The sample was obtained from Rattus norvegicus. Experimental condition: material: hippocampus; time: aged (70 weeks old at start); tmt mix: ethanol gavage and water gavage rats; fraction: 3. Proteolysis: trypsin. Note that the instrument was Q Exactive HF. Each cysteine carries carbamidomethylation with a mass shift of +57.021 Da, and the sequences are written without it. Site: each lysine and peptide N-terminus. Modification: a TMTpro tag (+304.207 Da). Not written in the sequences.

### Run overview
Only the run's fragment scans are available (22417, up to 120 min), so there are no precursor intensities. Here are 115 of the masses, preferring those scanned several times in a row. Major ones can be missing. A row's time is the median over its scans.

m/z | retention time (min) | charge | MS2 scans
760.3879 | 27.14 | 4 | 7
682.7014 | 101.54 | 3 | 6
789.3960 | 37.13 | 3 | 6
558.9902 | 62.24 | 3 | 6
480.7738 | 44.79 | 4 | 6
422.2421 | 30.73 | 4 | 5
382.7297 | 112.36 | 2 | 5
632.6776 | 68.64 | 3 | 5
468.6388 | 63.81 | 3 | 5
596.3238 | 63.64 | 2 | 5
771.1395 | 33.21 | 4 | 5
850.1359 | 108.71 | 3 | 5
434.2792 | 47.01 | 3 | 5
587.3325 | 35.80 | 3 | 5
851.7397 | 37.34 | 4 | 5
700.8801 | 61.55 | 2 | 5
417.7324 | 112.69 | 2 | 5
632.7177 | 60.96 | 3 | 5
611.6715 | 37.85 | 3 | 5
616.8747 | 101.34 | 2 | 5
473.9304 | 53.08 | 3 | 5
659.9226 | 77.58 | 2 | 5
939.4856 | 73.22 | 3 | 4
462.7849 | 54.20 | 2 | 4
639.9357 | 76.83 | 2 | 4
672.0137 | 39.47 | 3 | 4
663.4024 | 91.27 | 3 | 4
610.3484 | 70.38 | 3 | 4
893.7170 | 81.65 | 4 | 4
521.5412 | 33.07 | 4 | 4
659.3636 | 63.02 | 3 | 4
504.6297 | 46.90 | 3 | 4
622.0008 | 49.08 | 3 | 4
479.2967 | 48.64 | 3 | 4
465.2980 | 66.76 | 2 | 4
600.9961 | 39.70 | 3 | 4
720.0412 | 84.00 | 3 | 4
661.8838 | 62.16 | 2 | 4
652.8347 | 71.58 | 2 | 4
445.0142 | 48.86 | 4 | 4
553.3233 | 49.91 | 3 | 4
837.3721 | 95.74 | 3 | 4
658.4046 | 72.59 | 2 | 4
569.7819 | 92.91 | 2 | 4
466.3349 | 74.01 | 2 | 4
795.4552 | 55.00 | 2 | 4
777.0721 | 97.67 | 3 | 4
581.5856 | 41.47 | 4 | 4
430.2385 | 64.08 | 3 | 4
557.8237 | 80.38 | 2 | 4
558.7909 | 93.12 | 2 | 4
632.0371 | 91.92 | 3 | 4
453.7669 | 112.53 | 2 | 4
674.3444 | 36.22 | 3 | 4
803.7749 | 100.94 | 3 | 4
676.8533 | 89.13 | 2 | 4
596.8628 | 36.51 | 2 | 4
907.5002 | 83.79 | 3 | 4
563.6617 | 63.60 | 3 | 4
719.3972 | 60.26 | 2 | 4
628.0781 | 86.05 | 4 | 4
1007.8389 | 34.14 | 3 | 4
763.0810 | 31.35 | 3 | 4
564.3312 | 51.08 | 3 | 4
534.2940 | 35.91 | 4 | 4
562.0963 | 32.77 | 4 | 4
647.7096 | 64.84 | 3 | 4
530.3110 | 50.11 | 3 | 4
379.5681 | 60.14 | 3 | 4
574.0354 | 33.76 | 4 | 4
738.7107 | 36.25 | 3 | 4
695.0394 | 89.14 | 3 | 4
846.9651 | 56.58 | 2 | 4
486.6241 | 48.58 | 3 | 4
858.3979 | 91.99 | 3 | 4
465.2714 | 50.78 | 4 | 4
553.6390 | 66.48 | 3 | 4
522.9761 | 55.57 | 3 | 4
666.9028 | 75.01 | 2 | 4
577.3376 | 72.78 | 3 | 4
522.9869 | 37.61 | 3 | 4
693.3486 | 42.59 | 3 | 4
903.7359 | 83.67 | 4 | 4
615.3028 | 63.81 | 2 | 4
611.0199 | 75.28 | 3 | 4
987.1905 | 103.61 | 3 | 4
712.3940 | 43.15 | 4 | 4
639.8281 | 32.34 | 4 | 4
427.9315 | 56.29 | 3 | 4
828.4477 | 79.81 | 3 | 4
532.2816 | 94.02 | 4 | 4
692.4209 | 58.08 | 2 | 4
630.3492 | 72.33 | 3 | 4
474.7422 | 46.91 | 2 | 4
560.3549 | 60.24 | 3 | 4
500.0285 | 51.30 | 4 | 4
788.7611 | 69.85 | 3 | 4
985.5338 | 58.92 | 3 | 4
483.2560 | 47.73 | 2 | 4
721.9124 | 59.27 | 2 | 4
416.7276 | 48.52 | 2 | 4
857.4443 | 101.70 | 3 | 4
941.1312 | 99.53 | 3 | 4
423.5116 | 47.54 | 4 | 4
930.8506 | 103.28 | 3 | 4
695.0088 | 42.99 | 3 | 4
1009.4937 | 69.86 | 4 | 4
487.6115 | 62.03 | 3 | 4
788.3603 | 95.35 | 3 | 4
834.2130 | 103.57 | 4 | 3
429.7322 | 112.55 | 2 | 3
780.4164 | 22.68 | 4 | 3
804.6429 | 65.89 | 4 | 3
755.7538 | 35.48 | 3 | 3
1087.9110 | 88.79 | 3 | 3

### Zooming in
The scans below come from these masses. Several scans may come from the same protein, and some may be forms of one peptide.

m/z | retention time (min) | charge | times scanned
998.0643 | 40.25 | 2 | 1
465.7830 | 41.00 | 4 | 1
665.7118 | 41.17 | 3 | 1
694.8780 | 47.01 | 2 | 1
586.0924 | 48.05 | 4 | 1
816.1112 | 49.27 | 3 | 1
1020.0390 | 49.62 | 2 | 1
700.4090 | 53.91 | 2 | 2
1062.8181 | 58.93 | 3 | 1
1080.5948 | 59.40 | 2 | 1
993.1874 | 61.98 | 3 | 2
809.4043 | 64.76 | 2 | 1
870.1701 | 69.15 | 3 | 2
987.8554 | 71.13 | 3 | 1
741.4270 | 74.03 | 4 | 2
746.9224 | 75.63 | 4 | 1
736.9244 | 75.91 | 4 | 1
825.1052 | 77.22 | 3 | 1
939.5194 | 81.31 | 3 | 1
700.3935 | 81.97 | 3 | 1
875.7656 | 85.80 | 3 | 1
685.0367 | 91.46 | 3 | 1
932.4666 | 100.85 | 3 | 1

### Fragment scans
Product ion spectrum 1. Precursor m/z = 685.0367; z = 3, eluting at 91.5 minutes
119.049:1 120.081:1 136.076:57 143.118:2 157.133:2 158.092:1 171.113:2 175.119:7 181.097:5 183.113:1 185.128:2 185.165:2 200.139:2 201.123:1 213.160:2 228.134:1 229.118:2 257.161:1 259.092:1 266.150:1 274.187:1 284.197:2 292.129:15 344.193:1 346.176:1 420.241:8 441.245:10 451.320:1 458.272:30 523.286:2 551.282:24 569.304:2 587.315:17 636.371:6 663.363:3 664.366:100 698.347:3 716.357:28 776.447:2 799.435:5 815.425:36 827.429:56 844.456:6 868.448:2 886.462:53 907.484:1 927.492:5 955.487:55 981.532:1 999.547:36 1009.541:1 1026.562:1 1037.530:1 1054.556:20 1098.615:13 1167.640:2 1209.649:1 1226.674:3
Fragment matches:
- y1 +R, 175.12
- y2 +V, 274.19
- y4 +PS, 458.27
- y5 +E, 587.32
- y6 +E, 716.36
- y7 +V, 815.43
- y8 +A, 886.46
- y9 +L, 999.55
- y10 +V, 1098.62
- y11 +Q, 1226.67
- b1 +D, 420.24
- b2 +M, 551.28
- b3 +L, 664.37
- b4 +Y, 827.43
- b5 +Q, 955.49
- b6 +V, 1054.56
- b7 +L, 1167.64
- y1-NH3, 158.09
- y2-NH3, 257.16
- y3-NH3, 344.19
- y4-NH3, 441.25
- y5-H2O, 569.30
- y6-H2O, 698.35
- y8-H2O, 868.45
- y9-H2O, 981.53
- y11-NH3, 1209.65
- b6-NH3, 1037.53
- a2, 523.29
- a3, 636.37
- a4, 799.44
- a5, 927.49
- a6, 1026.56
- int. AV-CO, 143.12
- int. LA-CO, 157.13
- int. AV, 171.11
- int. LA, 185.13
- int. VL-CO, 185.17
- int. QV-CO, 200.14
- int. VE-CO, 201.12
- int. VL, 213.16
- int. QV, 228.13
- int. VE, 229.12
- int. EE, 259.09
- int. VLA, 284.20
- int. YQ, 292.13
- immonium Y, 136.08
Suggested sequence: DMLYQVLAVEEPSVR [confident]

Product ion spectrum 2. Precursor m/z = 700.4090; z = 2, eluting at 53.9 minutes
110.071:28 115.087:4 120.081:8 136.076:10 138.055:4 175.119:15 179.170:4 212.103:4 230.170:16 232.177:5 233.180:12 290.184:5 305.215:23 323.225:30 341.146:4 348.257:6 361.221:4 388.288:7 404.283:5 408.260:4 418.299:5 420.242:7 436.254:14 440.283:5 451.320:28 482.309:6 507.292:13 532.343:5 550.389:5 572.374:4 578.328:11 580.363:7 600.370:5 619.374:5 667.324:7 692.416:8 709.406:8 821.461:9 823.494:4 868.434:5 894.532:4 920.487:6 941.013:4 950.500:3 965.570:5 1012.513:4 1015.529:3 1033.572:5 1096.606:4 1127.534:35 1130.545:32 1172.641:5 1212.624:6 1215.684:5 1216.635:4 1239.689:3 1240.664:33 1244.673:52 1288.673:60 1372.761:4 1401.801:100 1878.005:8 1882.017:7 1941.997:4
Fragment matches:
- y1 +K, 451.32
- y2 +E, 580.36
- y3 +E, 709.41
- b1 +M, 436.25
- b2 +A, 507.29
- b3 +A, 578.33
- a1, 408.26
- cleaved tag, 305.22
Suggested sequence: MAALEEK [fairly confident]

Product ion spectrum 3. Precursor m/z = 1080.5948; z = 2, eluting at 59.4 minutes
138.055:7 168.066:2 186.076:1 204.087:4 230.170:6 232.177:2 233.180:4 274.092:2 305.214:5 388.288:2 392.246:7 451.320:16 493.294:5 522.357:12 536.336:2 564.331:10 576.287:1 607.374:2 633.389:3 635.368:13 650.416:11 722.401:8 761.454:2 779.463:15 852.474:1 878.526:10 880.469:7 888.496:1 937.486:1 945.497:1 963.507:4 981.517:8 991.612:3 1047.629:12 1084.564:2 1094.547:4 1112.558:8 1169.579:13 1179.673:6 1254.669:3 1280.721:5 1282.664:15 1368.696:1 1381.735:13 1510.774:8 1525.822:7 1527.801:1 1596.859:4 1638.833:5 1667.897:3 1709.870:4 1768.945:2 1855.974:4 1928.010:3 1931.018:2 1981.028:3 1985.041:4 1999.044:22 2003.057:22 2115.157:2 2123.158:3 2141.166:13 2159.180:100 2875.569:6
Fragment matches:
- y1 +K, 451.32
- y2 +A, 522.36
- y3 +Q, 650.42
- y4 +E, 779.46
- y5 +V, 878.53
- y6 +L, 991.61
- y8 +MG, 1179.67
- y9 +T, 1280.72
- y12 +SGT, 1525.82
- y13 +A, 1596.86
- y14 +A, 1667.90
- y15 +T, 1768.95
- b1 +S, 392.25
- b2 +T, 493.29
- b3 +A, 564.33
- b4 +A, 635.37
- b5 +S, 722.40
- b7 +GT, 880.47
- b8 +T, 981.52
- b9 +M, 1112.56
- b10 +G, 1169.58
- b11 +L, 1282.66
- b12 +V, 1381.74
- b13 +E, 1510.77
- b14 +Q, 1638.83
- b15 +A, 1709.87
- y3-NH3, 633.39
- y4-H2O, 761.45
- b8-H2O, 963.51
- b9-H2O, 1094.55
- a3, 536.34
- a4, 607.37
- a7, 852.47
- a9, 1084.56
- a11, 1254.67
- cleaved tag, 305.21
Suggested sequence: STAASGTTMGLVEQAK [confident]

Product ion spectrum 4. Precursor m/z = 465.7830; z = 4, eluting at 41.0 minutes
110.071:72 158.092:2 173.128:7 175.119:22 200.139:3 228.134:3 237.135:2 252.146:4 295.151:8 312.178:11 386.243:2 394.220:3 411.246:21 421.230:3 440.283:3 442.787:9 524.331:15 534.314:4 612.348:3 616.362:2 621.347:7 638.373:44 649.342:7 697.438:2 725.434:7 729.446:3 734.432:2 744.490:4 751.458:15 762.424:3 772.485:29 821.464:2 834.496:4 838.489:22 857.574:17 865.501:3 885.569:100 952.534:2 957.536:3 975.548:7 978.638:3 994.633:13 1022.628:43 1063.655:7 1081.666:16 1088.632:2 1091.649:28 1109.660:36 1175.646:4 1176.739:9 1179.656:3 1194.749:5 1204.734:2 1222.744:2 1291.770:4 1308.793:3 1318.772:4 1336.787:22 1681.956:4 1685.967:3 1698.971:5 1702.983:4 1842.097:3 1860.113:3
Fragment matches:
- y6, 1022.63
- y7 +S, 1109.66
- y8 +I, 1222.74
- b3 +FVS, 638.37
- b4 +I, 751.46
- b5 +S, 838.49
- y7-H2O, 1091.65
- y8-H2O, 1204.73
- y9-H2O, 1291.77
- precursor, 1860.11
Suggested sequence: FVSISDLFVPK [tentative]

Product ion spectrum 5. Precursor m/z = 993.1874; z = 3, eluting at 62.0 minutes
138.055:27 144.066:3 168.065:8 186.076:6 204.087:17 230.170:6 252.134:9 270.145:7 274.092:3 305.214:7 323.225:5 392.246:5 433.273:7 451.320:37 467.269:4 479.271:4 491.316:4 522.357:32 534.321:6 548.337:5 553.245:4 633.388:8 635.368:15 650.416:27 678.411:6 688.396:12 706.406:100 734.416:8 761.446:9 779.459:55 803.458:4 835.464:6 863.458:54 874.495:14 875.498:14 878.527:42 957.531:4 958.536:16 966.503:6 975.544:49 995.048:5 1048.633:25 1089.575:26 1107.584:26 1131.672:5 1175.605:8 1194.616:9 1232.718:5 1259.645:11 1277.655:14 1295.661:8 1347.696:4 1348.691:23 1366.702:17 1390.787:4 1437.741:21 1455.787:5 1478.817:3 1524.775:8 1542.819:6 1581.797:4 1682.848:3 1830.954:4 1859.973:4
Compared with scan 3, this peptide measures about 817.37 Da heavier. The peaks in common include that scan's y1, y2, y3, y4 and y5.
Fragment matches:
- y1 +K, 451.32
- y2 +A, 522.36
- y3 +Q, 650.42
- y4 +E, 779.46
- y5 +V, 878.53
- y7 +GL, 1048.63
- b1 +Q, 433.27
- b2 +T, 534.32
- b3 +T, 635.37
- b4 +A, 706.41
- b5 +P, 803.46
- b6 +A, 874.50
- b7 +T, 975.54
- y3-NH3, 633.39
- y4-H2O, 761.45
- y8-CH4SO, 1131.67
- y9-CH4SO, 1232.72
- y11-CH4SO, 1390.79
- b4-H2O, 688.40
- b7-H2O, 957.53
- b9-H2O, 1175.61
- b11-H2O, 1347.70
- a4, 678.41
- int. TAP-H2O, 252.13
- int. TAP, 270.15
- cleaved tag, 305.21
- b6 M+1, 875.50
Suggested sequence: QTTAPATMSTAASGTTM[Oxidation]GLVEQAK [confident]

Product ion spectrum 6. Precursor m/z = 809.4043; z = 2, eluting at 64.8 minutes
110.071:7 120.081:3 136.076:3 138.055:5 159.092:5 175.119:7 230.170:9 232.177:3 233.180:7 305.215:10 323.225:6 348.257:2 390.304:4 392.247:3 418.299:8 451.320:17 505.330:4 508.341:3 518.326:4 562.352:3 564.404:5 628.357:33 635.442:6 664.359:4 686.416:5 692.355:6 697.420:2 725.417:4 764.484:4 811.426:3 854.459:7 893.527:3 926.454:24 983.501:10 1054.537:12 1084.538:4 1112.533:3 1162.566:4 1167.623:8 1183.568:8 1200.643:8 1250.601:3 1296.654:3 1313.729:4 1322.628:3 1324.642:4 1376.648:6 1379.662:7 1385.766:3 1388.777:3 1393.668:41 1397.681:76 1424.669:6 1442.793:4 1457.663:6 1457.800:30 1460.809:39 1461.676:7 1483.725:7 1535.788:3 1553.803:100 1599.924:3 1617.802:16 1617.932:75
Fragment matches:
- y1 +R, 175.12
- y5, 692.36
- b1 +S, 392.25
- b4 +GSQ, 664.36
- b5 +F, 811.43
- b6 +D, 926.45
- b7 +W, 1112.53
- b8 +A, 1183.57
- b9 +L, 1296.65
- y5-CH4SO, 628.36
- y10-CH4SO, 1162.57
- a7, 1084.54
- precursor, 1617.80
- immonium F, 120.08
- immonium W, 159.09
- cleaved tag, 305.22
Suggested sequence: SGSQFDWALM[Oxidation]R [fairly confident]

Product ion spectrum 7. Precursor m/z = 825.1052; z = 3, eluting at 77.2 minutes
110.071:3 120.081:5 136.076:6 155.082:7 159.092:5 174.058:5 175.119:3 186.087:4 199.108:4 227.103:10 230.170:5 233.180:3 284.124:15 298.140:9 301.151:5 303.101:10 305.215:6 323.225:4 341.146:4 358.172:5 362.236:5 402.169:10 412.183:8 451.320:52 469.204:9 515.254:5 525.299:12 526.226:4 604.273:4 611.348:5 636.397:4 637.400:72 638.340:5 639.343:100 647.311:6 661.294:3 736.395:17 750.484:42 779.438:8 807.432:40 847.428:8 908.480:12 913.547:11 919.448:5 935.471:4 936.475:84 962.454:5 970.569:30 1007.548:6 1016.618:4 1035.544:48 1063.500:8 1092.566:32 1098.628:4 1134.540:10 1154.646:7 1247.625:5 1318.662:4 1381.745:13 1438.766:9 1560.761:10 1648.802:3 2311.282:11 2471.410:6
Fragment matches:
- y1 +K, 451.32
- y2 +W, 637.40
- y3 +L, 750.48
- y4 +Y, 913.55
- y5 +G, 970.57
- y6 +Q, 1098.63
- y9 +PEG, 1381.75
- y10 +G, 1438.77
- b1 +G, 362.24
- b2 +Y, 525.30
- b3 +N, 639.34
- b4 +P, 736.40
- b5 +A, 807.43
- b6 +E, 936.48
- b7 +V, 1035.54
- b8 +G, 1092.57
- b10 +PE, 1318.66
- b13 +GQG, 1560.76
- b6-NH3, 919.45
- a3, 611.35
- a5, 779.44
- a6, 908.48
- a7, 1007.55
- int. GP, 155.08
- int. GQ, 186.09
- int. PE-CO, 199.11
- int. PE, 227.10
- int. GPE, 284.12
- int. PAE, 298.14
- int. GPEG, 341.15
- int. NPAE, 412.18
- int. PEGQG, 469.20
- immonium Y, 136.08
- immonium W, 159.09
- cleaved tag, 305.22
Suggested sequence: GYNPAEVGPEGQGYLWK [confident]

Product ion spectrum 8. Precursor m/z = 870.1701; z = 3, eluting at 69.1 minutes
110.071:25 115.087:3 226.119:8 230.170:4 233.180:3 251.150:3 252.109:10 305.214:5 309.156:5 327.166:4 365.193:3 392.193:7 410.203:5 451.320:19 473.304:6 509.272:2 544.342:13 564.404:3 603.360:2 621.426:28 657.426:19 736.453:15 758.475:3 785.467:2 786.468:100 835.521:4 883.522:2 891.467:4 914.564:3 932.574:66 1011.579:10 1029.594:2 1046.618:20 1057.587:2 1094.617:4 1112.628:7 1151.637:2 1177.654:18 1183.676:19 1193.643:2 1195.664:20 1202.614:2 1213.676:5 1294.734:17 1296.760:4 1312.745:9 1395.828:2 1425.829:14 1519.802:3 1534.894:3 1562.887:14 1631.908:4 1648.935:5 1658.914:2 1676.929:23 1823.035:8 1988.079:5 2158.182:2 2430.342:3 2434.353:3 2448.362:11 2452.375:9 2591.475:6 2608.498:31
Fragment matches:
- y1 +K, 451.32
- y2 +I, 564.40
- y3 +G, 621.43
- y4 +D, 736.45
- y5 +V, 835.52
- y6 +P, 932.57
- y7 +N, 1046.62
- y8 +H, 1183.68
- y9 +I, 1296.76
- y10 +V, 1395.83
- y14, 1823.04
- b2 +PA, 473.30
- b3 +A, 544.34
- b4 +L, 657.43
- b5 +E, 786.47
- b6 +P, 883.52
- b7 +Q, 1011.58
- b8 +T, 1112.63
- b9 +T, 1213.68
- b10 +V, 1312.75
- b11 +I, 1425.83
- b12 +H, 1562.89
- b13 +N, 1676.93
- b16 +PVD, 1988.08
- b18 +GI, 2158.18
- y6-H2O, 914.56
- y7-NH3, 1029.59
- b8-H2O, 1094.62
- b9-H2O, 1195.66
- b10-H2O, 1294.73
- b13-H2O, 1658.91
- a5, 758.48
- a12, 1534.89
- a13, 1648.94
- precursor, 2608.50
- int. PQ, 226.12
- int. IH, 251.15
- int. HN, 252.11
- int. PQT-H2O, 309.16
- int. PQT, 327.17
- int. IHN, 365.19
- immonium H, 110.07
- cleaved tag, 305.21
Suggested sequence: PAALEPQTTVIHNPVDGIK [confident]

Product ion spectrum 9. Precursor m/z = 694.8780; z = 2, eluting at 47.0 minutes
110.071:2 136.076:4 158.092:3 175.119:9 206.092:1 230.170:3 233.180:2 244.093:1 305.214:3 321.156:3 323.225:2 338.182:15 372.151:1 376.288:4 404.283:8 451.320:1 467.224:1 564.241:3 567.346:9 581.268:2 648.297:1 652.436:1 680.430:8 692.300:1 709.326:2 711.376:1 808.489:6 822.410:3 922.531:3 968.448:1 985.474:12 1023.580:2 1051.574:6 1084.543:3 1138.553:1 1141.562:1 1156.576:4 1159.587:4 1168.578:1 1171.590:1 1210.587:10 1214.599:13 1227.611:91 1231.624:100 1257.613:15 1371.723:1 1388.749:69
Fragment matches:
- y1 +R, 175.12
- y2 +Y, 338.18
- y3 +E, 467.22
- y4 +N, 581.27
- y5 +Q, 709.33
- y6 +L, 822.41
- y7 +Y, 985.47
- b1 +V, 404.28
- b2 +Y, 567.35
- b3 +L, 680.43
- b4 +Q, 808.49
- b5 +N, 922.53
- b6 +E, 1051.57
- y1-NH3, 158.09
- y2-NH3, 321.16
- y4-NH3, 564.24
- y5-NH3, 692.30
- y7-NH3, 968.45
- a1, 376.29
- a3, 652.44
- a6, 1023.58
- precursor, 1388.75
- int. QNE, 372.15
- immonium Y, 136.08
- cleaved tag, 305.21
Suggested sequence: VYLQNEYR [confident]

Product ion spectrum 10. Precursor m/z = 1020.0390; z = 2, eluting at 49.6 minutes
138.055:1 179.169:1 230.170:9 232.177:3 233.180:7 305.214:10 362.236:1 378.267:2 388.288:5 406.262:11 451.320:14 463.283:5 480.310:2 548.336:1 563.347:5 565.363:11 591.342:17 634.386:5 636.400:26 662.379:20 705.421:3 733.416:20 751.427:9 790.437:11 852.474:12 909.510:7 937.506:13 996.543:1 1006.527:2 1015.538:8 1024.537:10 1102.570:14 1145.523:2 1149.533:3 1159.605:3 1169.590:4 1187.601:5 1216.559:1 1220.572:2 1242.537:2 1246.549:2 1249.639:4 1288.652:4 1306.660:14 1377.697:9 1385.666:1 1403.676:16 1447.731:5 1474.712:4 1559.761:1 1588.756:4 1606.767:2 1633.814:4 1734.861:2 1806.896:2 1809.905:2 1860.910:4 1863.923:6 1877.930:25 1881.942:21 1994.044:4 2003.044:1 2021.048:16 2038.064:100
Fragment matches:
- y1 +K, 451.32
- y2 +N, 565.36
- y3 +A, 636.40
- y4 +D, 751.43
- y5 +T, 852.47
- y6 +Y, 1015.54
- y7 +S, 1102.57
- y8 +F, 1249.64
- y9 +G, 1306.66
- y10 +A, 1377.70
- y13 +GQA, 1633.81
- b1 +T, 406.26
- b2 +G, 463.28
- b3 +Q, 591.34
- b4 +A, 662.38
- b5 +A, 733.42
- b6 +G, 790.44
- b7 +F, 937.51
- b8 +S, 1024.54
- b9 +Y, 1187.60
- b10 +T, 1288.65
- b11 +D, 1403.68
- b12 +A, 1474.71
- b13 +N, 1588.76
- y2-NH3, 548.34
- y12-NH3, 1559.76
- b8-H2O, 1006.53
- b9-H2O, 1169.59
- b11-H2O, 1385.67
- a1, 378.27
- a3, 563.35
- a4, 634.39
- a5, 705.42
- a7, 909.51
- a8, 996.54
- a9, 1159.61
- cleaved tag, 305.21
Suggested sequence: TGQAAGFSYTDANK [confident]

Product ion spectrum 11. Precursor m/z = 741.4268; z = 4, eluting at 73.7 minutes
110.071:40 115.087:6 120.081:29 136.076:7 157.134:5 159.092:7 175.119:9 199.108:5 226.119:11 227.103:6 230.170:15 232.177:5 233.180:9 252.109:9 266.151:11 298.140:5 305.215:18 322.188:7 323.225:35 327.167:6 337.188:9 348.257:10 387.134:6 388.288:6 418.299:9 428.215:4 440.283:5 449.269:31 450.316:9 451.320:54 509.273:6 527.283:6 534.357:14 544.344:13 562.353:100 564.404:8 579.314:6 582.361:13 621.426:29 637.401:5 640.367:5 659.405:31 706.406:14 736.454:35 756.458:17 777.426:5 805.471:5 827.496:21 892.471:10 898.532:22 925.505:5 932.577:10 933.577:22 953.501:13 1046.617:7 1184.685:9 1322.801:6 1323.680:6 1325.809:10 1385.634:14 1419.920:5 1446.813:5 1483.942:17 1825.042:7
Against scan 8, this peptide measures about 354.19 Da heavier. Recurring here: scan 8's y1, y2, y3, y4, y6 and y7. Moved by the same mass: that scan's b2 to 827.50 (b6 here), b3 to 898.53 (b7 here).
Fragment matches:
- y1 +K, 451.32
- y2 +I, 564.40
- y3 +G, 621.43
- y4 +D, 736.45
- y6 +PV, 932.58
- y7 +N, 1046.62
- b2 +GS, 449.27
- b3 +L, 562.35
- b4 +P, 659.41
- b5 +P, 756.46
- b6 +A, 827.50
- b7 +A, 898.53
- y9-NH3++, 640.37
- b3-H2O, 544.34
- a3, 534.36
- int. EP-CO, 199.11
- int. PQ, 226.12
- int. EP, 227.10
- int. HN, 252.11
- int. PPA, 266.15
- int. PQT, 327.17
- int. PPAA, 337.19
- int. PQTT, 428.22
- int. PQTTV, 527.28
- int. PPAALE, 579.31
- immonium H, 110.07
- cleaved tag, 305.22
Suggested sequence: GSLPPAALEPQTTVIHNPVDGIK [confident]

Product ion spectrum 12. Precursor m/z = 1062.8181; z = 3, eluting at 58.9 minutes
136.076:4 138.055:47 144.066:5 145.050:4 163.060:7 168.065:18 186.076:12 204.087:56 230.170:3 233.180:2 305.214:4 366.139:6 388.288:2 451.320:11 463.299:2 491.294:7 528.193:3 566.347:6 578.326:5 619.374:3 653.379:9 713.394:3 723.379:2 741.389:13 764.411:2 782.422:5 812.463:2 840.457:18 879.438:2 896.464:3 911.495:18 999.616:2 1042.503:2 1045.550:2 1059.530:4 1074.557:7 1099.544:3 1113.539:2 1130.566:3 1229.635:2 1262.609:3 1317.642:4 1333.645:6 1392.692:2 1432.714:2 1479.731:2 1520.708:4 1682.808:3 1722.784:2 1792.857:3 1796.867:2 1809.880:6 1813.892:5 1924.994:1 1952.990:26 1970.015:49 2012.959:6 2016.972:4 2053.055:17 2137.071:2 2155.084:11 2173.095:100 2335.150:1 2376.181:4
Fragment matches:
- y1 +K, 451.32
- y2 +D, 566.35
- y3 +S, 653.38
- y4 +E, 782.42
- y5 +N, 896.46
- y6 +Y, 1059.53
- y7 +A, 1130.57
- y8 +V, 1229.64
- y9 +Y, 1392.69
- y10 +S, 1479.73
- b1 +W, 491.29
- b2 +S, 578.33
- b3 +Y, 741.39
- b4 +V, 840.46
- b5 +A, 911.50
- b6 +Y, 1074.56
- b8 +NE, 1317.64
- y4-H2O, 764.41
- y5-NH3, 879.44
- y6-NH3, 1042.50
- y7-NH3, 1113.54
- b3-H2O, 723.38
- a1, 463.30
- a3, 713.39
- a4, 812.46
- HexNAc fragment, 138.06
- HexNAc fragment, 144.07
- HexNAc-2H2O, 168.07
- HexNAc-H2O, 186.08
- HexNAc, 204.09
- HexHexNAc, 366.14
- Hex2HexNAc, 528.19
- Y0, 1970.02
- Y1, 2173.10
- Y2, 2376.18
- immonium Y, 136.08
- cleaved tag, 305.21
Suggested sequence: WSYVAYN[Glycan:HexNAc2Hex5]ESDK [fairly confident]

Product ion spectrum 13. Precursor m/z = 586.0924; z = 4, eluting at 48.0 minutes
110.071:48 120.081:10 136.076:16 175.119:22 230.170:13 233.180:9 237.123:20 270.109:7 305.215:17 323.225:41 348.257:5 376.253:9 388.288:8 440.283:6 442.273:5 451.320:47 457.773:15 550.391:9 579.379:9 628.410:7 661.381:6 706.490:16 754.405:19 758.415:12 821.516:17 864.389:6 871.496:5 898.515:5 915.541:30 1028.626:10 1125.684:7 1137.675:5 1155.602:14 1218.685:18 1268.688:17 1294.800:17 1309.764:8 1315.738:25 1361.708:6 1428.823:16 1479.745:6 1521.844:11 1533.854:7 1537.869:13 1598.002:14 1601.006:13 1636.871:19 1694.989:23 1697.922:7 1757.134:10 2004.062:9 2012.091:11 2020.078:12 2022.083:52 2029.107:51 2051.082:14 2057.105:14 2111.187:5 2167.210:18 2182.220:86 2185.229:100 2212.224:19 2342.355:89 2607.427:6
Fragment matches:
- y1 +R, 175.12
- y3 +VK, 706.49
- y4 +D, 821.52
- b1 +A, 376.25
- b3++ +LR, 323.23
- b6++ +PGD, 457.77
- b3-NH3, 628.41
- a1, 348.26
- cleaved tag, 305.22
Suggested sequence: ALRPGDLPPSPDDVKR [fairly confident]

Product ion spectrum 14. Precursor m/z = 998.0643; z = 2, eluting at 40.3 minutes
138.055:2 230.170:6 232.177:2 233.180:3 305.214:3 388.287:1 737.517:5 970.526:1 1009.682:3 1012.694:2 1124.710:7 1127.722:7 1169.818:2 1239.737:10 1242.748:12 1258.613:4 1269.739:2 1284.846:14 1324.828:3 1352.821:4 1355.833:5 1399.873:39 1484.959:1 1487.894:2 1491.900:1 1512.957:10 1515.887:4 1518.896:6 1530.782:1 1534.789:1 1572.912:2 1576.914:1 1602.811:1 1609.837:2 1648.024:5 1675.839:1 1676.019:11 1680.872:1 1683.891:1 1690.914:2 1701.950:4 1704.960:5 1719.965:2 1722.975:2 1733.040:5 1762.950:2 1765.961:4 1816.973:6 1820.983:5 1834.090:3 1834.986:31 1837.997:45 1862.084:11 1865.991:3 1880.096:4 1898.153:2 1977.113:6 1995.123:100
Fragment matches:
- y8, 1258.61
- b1 +K, 737.52
- b2 +K, 1169.82
- b3 +N[Deamidated], 1284.85
- b4 +D, 1399.87
- b5 +I, 1512.96
- b6 +Y, 1676.02
- b7 +G, 1733.04
- b8 +E, 1862.08
- a5, 1484.96
- a6, 1648.02
- a8, 1834.09
- precursor, 1995.12
- cleaved tag, 305.21
Suggested sequence: KKN[Deamidated]DIYGED [confident]

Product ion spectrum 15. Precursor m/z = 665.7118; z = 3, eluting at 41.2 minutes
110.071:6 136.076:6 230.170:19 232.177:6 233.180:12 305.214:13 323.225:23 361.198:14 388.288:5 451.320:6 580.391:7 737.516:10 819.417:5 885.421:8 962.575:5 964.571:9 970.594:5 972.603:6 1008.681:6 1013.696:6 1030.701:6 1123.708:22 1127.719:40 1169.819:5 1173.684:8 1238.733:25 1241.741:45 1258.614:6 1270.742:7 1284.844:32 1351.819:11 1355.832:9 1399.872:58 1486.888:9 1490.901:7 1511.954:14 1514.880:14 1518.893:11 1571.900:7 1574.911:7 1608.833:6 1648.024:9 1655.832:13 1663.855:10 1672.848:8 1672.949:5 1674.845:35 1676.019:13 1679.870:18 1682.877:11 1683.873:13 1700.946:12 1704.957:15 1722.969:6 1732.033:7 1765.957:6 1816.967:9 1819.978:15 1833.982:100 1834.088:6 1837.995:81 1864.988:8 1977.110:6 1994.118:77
Fragment matches:
- y8, 1258.61
- b1 +K, 737.52
- b2 +K, 1169.82
- b3 +N[Deamidated], 1284.84
- b4 +D, 1399.87
- b6 +IY, 1676.02
- a6, 1648.02
- immonium Y, 136.08
- cleaved tag, 305.21
Suggested sequence: KKN[Deamidated]DIYGED [tentative]

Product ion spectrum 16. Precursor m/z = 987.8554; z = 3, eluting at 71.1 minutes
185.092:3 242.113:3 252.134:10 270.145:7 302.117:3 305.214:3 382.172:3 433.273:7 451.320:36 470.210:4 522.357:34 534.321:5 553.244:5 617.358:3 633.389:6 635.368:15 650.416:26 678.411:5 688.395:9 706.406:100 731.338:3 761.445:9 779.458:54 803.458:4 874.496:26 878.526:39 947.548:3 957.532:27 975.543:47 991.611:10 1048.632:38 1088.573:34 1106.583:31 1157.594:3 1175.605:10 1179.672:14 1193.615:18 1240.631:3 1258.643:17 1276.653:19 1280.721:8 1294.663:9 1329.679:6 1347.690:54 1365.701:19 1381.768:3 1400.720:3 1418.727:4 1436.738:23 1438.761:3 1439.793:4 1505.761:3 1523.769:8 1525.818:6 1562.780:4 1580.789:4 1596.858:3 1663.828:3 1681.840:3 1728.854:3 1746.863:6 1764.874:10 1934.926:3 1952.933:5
Relative to scan 5, the neutral mass is about 16.00 Da lighter. Shared peaks include that scan's b6, b7, y1, y2, y3, y4, y5 and y7.
Fragment matches:
- y1 +K, 451.32
- y2 +A, 522.36
- y3 +Q, 650.42
- y4 +E, 779.46
- y5 +V, 878.53
- y6 +L, 991.61
- y7 +G, 1048.63
- y8 +M, 1179.67
- y9 +T, 1280.72
- y10 +T, 1381.77
- y12 +SG, 1525.82
- y13 +A, 1596.86
- b1 +Q, 433.27
- b2 +T, 534.32
- b3 +T, 635.37
- b4 +A, 706.41
- b5 +P, 803.46
- b6 +A, 874.50
- b7 +T, 975.54
- b8 +M, 1106.58
- b9 +S, 1193.62
- b10 +T, 1294.66
- b11 +A, 1365.70
- b12 +A, 1436.74
- b13 +S, 1523.77
- b14 +G, 1580.79
- b15 +T, 1681.84
- y3-NH3, 633.39
- y4-H2O, 761.45
- b3-H2O, 617.36
- b4-H2O, 688.40
- b7-H2O, 957.53
- b8-H2O, 1088.57
- b9-H2O, 1175.61
- b10-H2O, 1276.65
- b11-H2O, 1347.69
- b12-H2O, 1418.73
- b13-H2O, 1505.76
- b14-H2O, 1562.78
- b15-H2O, 1663.83
- b16-H2O, 1764.87
- b18-H2O, 1952.93
- a4, 678.41
- a7, 947.55
- int. TAP-H2O, 252.13
- int. TAP, 270.15
- cleaved tag, 305.21
Suggested sequence: QTTAPATMSTAASGTTMGLVEQAK [confident]

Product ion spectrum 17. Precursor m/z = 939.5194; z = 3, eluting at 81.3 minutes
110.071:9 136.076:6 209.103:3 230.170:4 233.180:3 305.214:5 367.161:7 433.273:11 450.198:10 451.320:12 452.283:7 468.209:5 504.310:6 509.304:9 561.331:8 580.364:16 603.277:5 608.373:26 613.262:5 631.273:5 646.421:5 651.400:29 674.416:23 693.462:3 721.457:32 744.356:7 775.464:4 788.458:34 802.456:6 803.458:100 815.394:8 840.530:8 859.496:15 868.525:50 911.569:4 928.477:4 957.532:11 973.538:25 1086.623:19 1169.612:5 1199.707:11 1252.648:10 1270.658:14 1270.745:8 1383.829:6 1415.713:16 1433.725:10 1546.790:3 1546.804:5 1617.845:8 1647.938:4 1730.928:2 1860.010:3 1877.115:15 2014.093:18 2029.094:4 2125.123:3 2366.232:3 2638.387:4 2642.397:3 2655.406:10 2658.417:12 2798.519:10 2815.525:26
Fragment matches:
- y1 +K, 451.32
- y2 +E, 580.36
- y3 +A, 651.40
- y4 +H, 788.46
- y5 +A, 859.50
- y6 +N, 973.54
- y7 +L, 1086.62
- y8 +L, 1199.71
- y9 +A, 1270.75
- y10 +L, 1383.83
- y12 +TY, 1647.94
- y14 +PD, 1860.01
- y16 +PG, 2014.09
- b1 +Q, 433.27
- b2 +A, 504.31
- b3 +G, 561.33
- b4 +I, 674.42
- b5 +E, 803.46
- b7 +PG, 957.53
- b9 +PD, 1169.61
- b10 +T, 1270.66
- b11 +Y, 1433.73
- b12 +L, 1546.80
- b13 +A, 1617.85
- b14 +L, 1730.93
- b17 +LNA, 2029.09
- b20 +HAE, 2366.23
- y17-H2O, 2125.12
- b10-H2O, 1252.65
- b11-H2O, 1415.71
- a4, 646.42
- a5, 775.46
- int. AH, 209.10
- int. PGPD, 367.16
- int. PGPDT, 468.21
- int. PGPDTY, 631.27
- immonium H, 110.07
- immonium Y, 136.08
- cleaved tag, 305.21
Suggested sequence: QAGIEPGPDTYLALLNAHAEK [confident]

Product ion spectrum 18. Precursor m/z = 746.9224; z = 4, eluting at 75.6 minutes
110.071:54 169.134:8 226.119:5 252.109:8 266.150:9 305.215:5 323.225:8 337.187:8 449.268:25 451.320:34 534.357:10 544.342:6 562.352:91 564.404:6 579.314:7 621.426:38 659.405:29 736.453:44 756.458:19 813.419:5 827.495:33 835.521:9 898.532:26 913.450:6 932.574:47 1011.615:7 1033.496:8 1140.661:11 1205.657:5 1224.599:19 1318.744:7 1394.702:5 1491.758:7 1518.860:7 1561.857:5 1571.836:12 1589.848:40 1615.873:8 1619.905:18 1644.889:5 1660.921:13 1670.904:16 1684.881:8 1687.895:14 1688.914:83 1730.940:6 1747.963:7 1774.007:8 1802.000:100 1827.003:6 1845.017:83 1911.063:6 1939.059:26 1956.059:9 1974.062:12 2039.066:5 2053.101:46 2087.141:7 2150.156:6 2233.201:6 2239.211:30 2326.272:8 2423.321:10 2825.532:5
Fragment matches: no ion series assigned
Suggested sequence: no peptide assigned

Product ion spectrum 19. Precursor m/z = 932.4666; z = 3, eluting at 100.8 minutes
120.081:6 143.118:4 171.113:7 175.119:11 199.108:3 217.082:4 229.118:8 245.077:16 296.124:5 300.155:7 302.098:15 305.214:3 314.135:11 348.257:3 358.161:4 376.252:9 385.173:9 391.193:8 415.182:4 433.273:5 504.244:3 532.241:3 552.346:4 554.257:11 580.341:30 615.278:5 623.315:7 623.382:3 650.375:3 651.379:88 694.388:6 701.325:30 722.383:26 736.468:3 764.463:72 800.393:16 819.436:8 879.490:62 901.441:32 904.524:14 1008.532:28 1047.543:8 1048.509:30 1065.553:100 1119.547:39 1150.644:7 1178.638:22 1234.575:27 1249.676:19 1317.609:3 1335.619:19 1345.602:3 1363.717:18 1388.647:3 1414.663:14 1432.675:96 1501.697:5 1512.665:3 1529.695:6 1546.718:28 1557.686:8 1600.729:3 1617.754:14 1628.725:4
Fragment matches:
- y1 +R, 175.12
- y3 +SE, 391.19
- y4 +Y, 554.26
- y5 +F, 701.33
- y6 +V, 800.39
- y7 +T, 901.44
- y8 +F, 1048.51
- y9 +A, 1119.55
- y10 +D, 1234.58
- y11 +T, 1335.62
- y12 +P, 1432.68
- y13 +N, 1546.72
- y14 +A, 1617.75
- b1 +A, 376.25
- b2 +G, 433.27
- b3 +F, 580.34
- b4 +A, 651.38
- b5 +L, 764.46
- b6 +D, 879.49
- b7 +E, 1008.53
- b8 +G, 1065.55
- b9 +L, 1178.64
- b10 +A, 1249.68
- b11 +N, 1363.72
- y11-H2O, 1317.61
- y12-H2O, 1414.66
- y13-NH3, 1529.70
- y14-NH3, 1600.73
- b8-H2O, 1047.54
- a1, 348.26
- a3, 552.35
- a4, 623.38
- a5, 736.47
- a9, 1150.64
- int. GL-CO, 143.12
- int. GL, 171.11
- int. PT, 199.11
- int. TD, 217.08
- int. LD, 229.12
- int. DE, 245.08
- int. PTD-H2O, 296.12
- int. ALD, 300.16
- int. DEG, 302.10
- int. PTD, 314.14
- int. LDE, 358.16
- int. PTDA, 385.17
- int. LDEG, 415.18
- int. PTDAF, 532.24
- immonium F, 120.08
- cleaved tag, 305.21
Suggested sequence: AGFALDEGLANPTDAFTVFYSER [confident]

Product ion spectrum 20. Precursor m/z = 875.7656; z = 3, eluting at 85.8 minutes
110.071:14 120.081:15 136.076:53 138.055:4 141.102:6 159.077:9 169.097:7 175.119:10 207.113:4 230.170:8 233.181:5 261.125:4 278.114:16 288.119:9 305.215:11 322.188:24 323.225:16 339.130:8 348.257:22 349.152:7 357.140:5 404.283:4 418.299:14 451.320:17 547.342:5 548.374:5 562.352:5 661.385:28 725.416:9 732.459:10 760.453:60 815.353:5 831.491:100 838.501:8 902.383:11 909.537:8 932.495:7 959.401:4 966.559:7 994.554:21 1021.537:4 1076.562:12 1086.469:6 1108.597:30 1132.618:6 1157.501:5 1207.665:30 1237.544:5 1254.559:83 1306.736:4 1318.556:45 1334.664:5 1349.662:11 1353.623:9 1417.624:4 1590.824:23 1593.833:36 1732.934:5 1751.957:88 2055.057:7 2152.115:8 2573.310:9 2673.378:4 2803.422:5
Fragment matches:
- y1 +R, 175.12
- y2 +F, 322.19
- y6, 815.35
- y7 +S, 902.38
- y11, 1318.56
- y12 +V, 1417.62
- b1 +L, 418.30
- b2 +E, 547.34
- b4 +GG, 661.39
- b5 +V, 760.45
- b6 +A, 831.49
- b7 +Y, 994.55
- b8 +N, 1108.60
- b9 +V, 1207.67
- b10 +V, 1306.74
- y9-CH4SO, 1086.47
- y10-CH4SO, 1157.50
- y11-CH4SO, 1254.56
- y12-CH4SO, 1353.62
- a5, 732.46
- a7, 966.56
- int. PA-CO, 141.10
- int. SA, 159.08
- int. PA, 169.10
- int. YN, 278.11
- int. AYN, 349.15
- immonium F, 120.08
- immonium Y, 136.08
- cleaved tag, 305.22
Suggested sequence: LEGGVAYNVVPATM[Oxidation]SACFDFR isolated at M+1 [fairly confident]

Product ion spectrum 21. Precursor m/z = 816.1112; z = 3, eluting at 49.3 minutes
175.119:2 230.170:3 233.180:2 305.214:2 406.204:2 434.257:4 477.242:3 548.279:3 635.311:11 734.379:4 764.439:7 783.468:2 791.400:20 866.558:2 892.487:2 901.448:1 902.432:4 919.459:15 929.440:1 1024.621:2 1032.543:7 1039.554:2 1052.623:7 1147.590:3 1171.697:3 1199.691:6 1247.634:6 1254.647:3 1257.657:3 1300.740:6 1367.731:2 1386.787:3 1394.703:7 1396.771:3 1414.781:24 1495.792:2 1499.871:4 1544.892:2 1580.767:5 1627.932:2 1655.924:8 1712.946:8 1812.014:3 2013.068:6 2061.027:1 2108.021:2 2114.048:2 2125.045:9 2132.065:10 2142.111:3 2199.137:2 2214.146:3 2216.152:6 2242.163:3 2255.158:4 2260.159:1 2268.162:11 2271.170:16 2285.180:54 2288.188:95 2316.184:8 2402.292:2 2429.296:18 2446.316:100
Fragment matches:
- y1 +R, 175.12
- y4 +SSG, 406.20
- y5 +A, 477.24
- y6 +A, 548.28
- y7 +S, 635.31
- y8 +V, 734.38
- y9 +G, 791.40
- y10 +Q, 919.46
- y11 +L, 1032.54
- y13 +TN, 1247.63
- y14 +F, 1394.70
- y16 +GE, 1580.77
- y17 +K, 2013.07
- b1 +E, 434.26
- b2 +K, 866.56
- b4 +GE, 1052.62
- b5 +F, 1199.69
- b6 +T, 1300.74
- b7 +N, 1414.78
- b8++ +L, 764.44
- b9 +Q, 1655.92
- b10 +G, 1712.95
- b11 +V, 1812.01
- y10-H2O, 901.45
- y10-NH3, 902.43
- b7-H2O, 1396.77
- a4, 1024.62
- a5, 1171.70
- a7, 1386.79
- a9, 1627.93
- precursor, 2446.32
- cleaved tag, 305.21
Suggested sequence: EKGEFTNLQGVSAASSGR [confident]

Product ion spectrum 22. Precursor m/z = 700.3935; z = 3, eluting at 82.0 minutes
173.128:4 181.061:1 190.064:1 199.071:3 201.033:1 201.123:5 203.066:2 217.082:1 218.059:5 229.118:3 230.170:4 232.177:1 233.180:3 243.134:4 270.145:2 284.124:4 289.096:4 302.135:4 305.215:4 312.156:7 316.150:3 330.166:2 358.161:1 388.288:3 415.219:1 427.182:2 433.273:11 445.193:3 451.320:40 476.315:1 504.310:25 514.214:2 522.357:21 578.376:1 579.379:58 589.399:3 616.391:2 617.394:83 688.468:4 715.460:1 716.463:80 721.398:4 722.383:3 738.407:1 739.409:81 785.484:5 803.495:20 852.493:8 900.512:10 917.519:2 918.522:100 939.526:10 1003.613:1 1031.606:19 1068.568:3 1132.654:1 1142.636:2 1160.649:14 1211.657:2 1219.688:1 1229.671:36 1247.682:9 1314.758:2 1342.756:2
Fragment matches:
- y1 +K, 451.32
- y2 +A, 522.36
- y3 +G, 579.38
- y4 +C, 739.41
- y5 +I, 852.49
- y6 +S, 939.53
- y7 +E, 1068.57
- b1 +Q, 433.27
- b2 +A, 504.31
- b3 +L, 617.39
- b4 +V, 716.46
- b5 +S, 803.50
- b6 +D, 918.52
- b7 +L, 1031.61
- b8 +E, 1160.65
- b9 +S, 1247.68
- y4-H2O, 721.40
- y4-NH3, 722.38
- b5-H2O, 785.48
- b6-H2O, 900.51
- b8-H2O, 1142.64
- b9-H2O, 1229.67
- b10-H2O, 1342.76
- a2, 476.32
- a3, 589.40
- a4, 688.47
- a7, 1003.61
- a8, 1132.65
- a9, 1219.69
- int. SI-CO, 173.13
- int. CG-CO, 190.06
- int. ES-H2O, 199.07
- int. SI, 201.12
- int. SD, 203.07
- int. ES, 217.08
- int. CG, 218.06
- int. DL, 229.12
- int. LE, 243.13
- int. VSD-H2O, 284.12
- int. CGA, 289.10
- int. VSD, 302.14
- int. LES-H2O, 312.16
- int. SDL, 316.15
- int. LES, 330.17
- int. DLE, 358.16
- int. LVSD, 415.22
- int. SDLE, 445.19
- cleaved tag, 305.22
Suggested sequence: QALVSDLESICGAK [confident]

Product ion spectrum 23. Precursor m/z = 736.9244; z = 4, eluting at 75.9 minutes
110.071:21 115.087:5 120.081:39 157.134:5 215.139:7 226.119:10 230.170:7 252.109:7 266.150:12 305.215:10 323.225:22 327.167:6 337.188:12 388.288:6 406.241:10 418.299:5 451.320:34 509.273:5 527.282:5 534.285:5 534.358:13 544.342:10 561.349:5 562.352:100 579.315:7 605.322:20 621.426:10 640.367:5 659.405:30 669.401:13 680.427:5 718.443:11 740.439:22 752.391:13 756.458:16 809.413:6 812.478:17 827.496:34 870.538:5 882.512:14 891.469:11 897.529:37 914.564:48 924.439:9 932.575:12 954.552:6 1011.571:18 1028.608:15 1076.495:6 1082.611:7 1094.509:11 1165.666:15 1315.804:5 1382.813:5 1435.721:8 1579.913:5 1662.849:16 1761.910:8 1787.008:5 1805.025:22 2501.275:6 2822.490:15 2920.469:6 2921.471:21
Compared with scan 11, the neutral mass is about 18.01 Da lighter. Recurring here: scan 11's b3, b4, b5, b6, y1 and y3. Moved by the same mass: scan 11's y4 to 718.44, y6 to 914.56, y7 to 1028.61.
Fragment matches:
- y1 +K, 451.32
- y3 +GI, 621.43
- y4 +D[Dehydrated], 718.44
- y6 +PV, 914.56
- y7 +N, 1028.61
- y8 +H, 1165.67
- y12, 1579.91
- y14 +PQ, 1805.03
- b3 +GSL, 562.35
- b4 +P, 659.41
- b5 +P, 756.46
- b6 +A, 827.50
- y6-NH3, 897.53
- y7-NH3, 1011.57
- y14-H2O, 1787.01
- b3-H2O, 544.34
- a3, 534.36
- int. PQ, 226.12
- int. HN, 252.11
- int. PPA, 266.15
- int. PQT, 327.17
- int. PPAA, 337.19
- int. PQTTV, 527.28
- int. PPAALE, 579.32
- int. PQTTVI, 640.37
- immonium H, 110.07
- cleaved tag, 305.22
Suggested sequence: GSLPPAALEPQTTVIHNPVD[Dehydrated]GIK [fairly confident]

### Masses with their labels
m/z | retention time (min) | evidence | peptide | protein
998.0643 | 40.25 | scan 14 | KKN[Deamidated]DIYGED | Gdi2
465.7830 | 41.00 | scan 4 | FVSISDLFVPK (uncertain) | Gdi2, if the peptide is right
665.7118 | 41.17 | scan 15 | KKN[Deamidated]DIYGED (only a guess) | Gdi2, if the peptide is right
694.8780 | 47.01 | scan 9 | VYLQNEYR | Lrpprc
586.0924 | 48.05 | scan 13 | ALRPGDLPPSPDDVKR | Trim3
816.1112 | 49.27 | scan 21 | EKGEFTNLQGVSAASSGR | Trim3
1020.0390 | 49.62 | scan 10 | TGQAAGFSYTDANK | Cycs
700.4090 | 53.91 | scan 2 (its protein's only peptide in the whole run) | MAALEEK | Ppfia4 (or a close relative) (rests on one peptide)
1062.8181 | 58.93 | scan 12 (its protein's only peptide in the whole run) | WSYVAYN[Glycan:HexNAc2Hex5]ESDK | Pgap1 (rests on one peptide)
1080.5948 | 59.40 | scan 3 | STAASGTTMGLVEQAK | Camk2b
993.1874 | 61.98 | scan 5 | QTTAPATMSTAASGTTM[Oxidation]GLVEQAK | Camk2b
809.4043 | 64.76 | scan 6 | SGSQFDWALM[Oxidation]R | Lrpprc
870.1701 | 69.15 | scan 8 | PAALEPQTTVIHNPVDGIK | Camk2b
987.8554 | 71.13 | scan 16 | QTTAPATMSTAASGTTMGLVEQAK | Camk2b
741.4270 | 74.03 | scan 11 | GSLPPAALEPQTTVIHNPVDGIK | Camk2b
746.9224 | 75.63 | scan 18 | unknown | -
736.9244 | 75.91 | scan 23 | GSLPPAALEPQTTVIHNPVD[Dehydrated]GIK | Camk2b
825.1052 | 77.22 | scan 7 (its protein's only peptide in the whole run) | GYNPAEVGPEGQGYLWK | Eif2b5 (rests on one peptide)
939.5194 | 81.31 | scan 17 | QAGIEPGPDTYLALLNAHAEK | Lrpprc
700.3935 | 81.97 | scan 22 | QALVSDLESICGAK | Trim3
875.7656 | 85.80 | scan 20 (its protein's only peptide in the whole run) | LEGGVAYNVVPATM[Oxidation]SACFDFR isolated at M+1 | Acy1a (or a close relative) (rests on one peptide)
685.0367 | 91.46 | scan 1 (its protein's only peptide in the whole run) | DMLYQVLAVEEPSVR | Spr (rests on one peptide)
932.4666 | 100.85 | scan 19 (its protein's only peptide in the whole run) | AGFALDEGLANPTDAFTVFYSER | Acy1a (or a close relative) (rests on one peptide)

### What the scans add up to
- Scans 3, 5, 8, 11, 16 and 23: 4 peptides of Calcium/calmodulin-dependent protein kinase type II subunit beta (Camk2b, P08413). These scans cover residues 319-342 and 370-392 of its 542 residues.
- Scans 6, 9 and 17: 3 peptides of Leucine-rich PPR motif-containing protein, mitochondrial (Lrpprc, Q5SGE0). These scans cover residues 78-88, 170-177 and 259-279 of its 1392 residues.
- Scans 13, 21 and 22: 3 peptides of RING-type E3 ubiquitin transferase (Trim3, G3V8D6). These scans cover residues 223-236, 424-439 and 488-505 of its 750 residues.
- Scans 19 and 20: 2 peptides of Aminoacylase-1A (Acy1a, Q6AYS7). These scans cover residues 169-191 and 256-276 of its 408 residues. Each could also come from a close relative.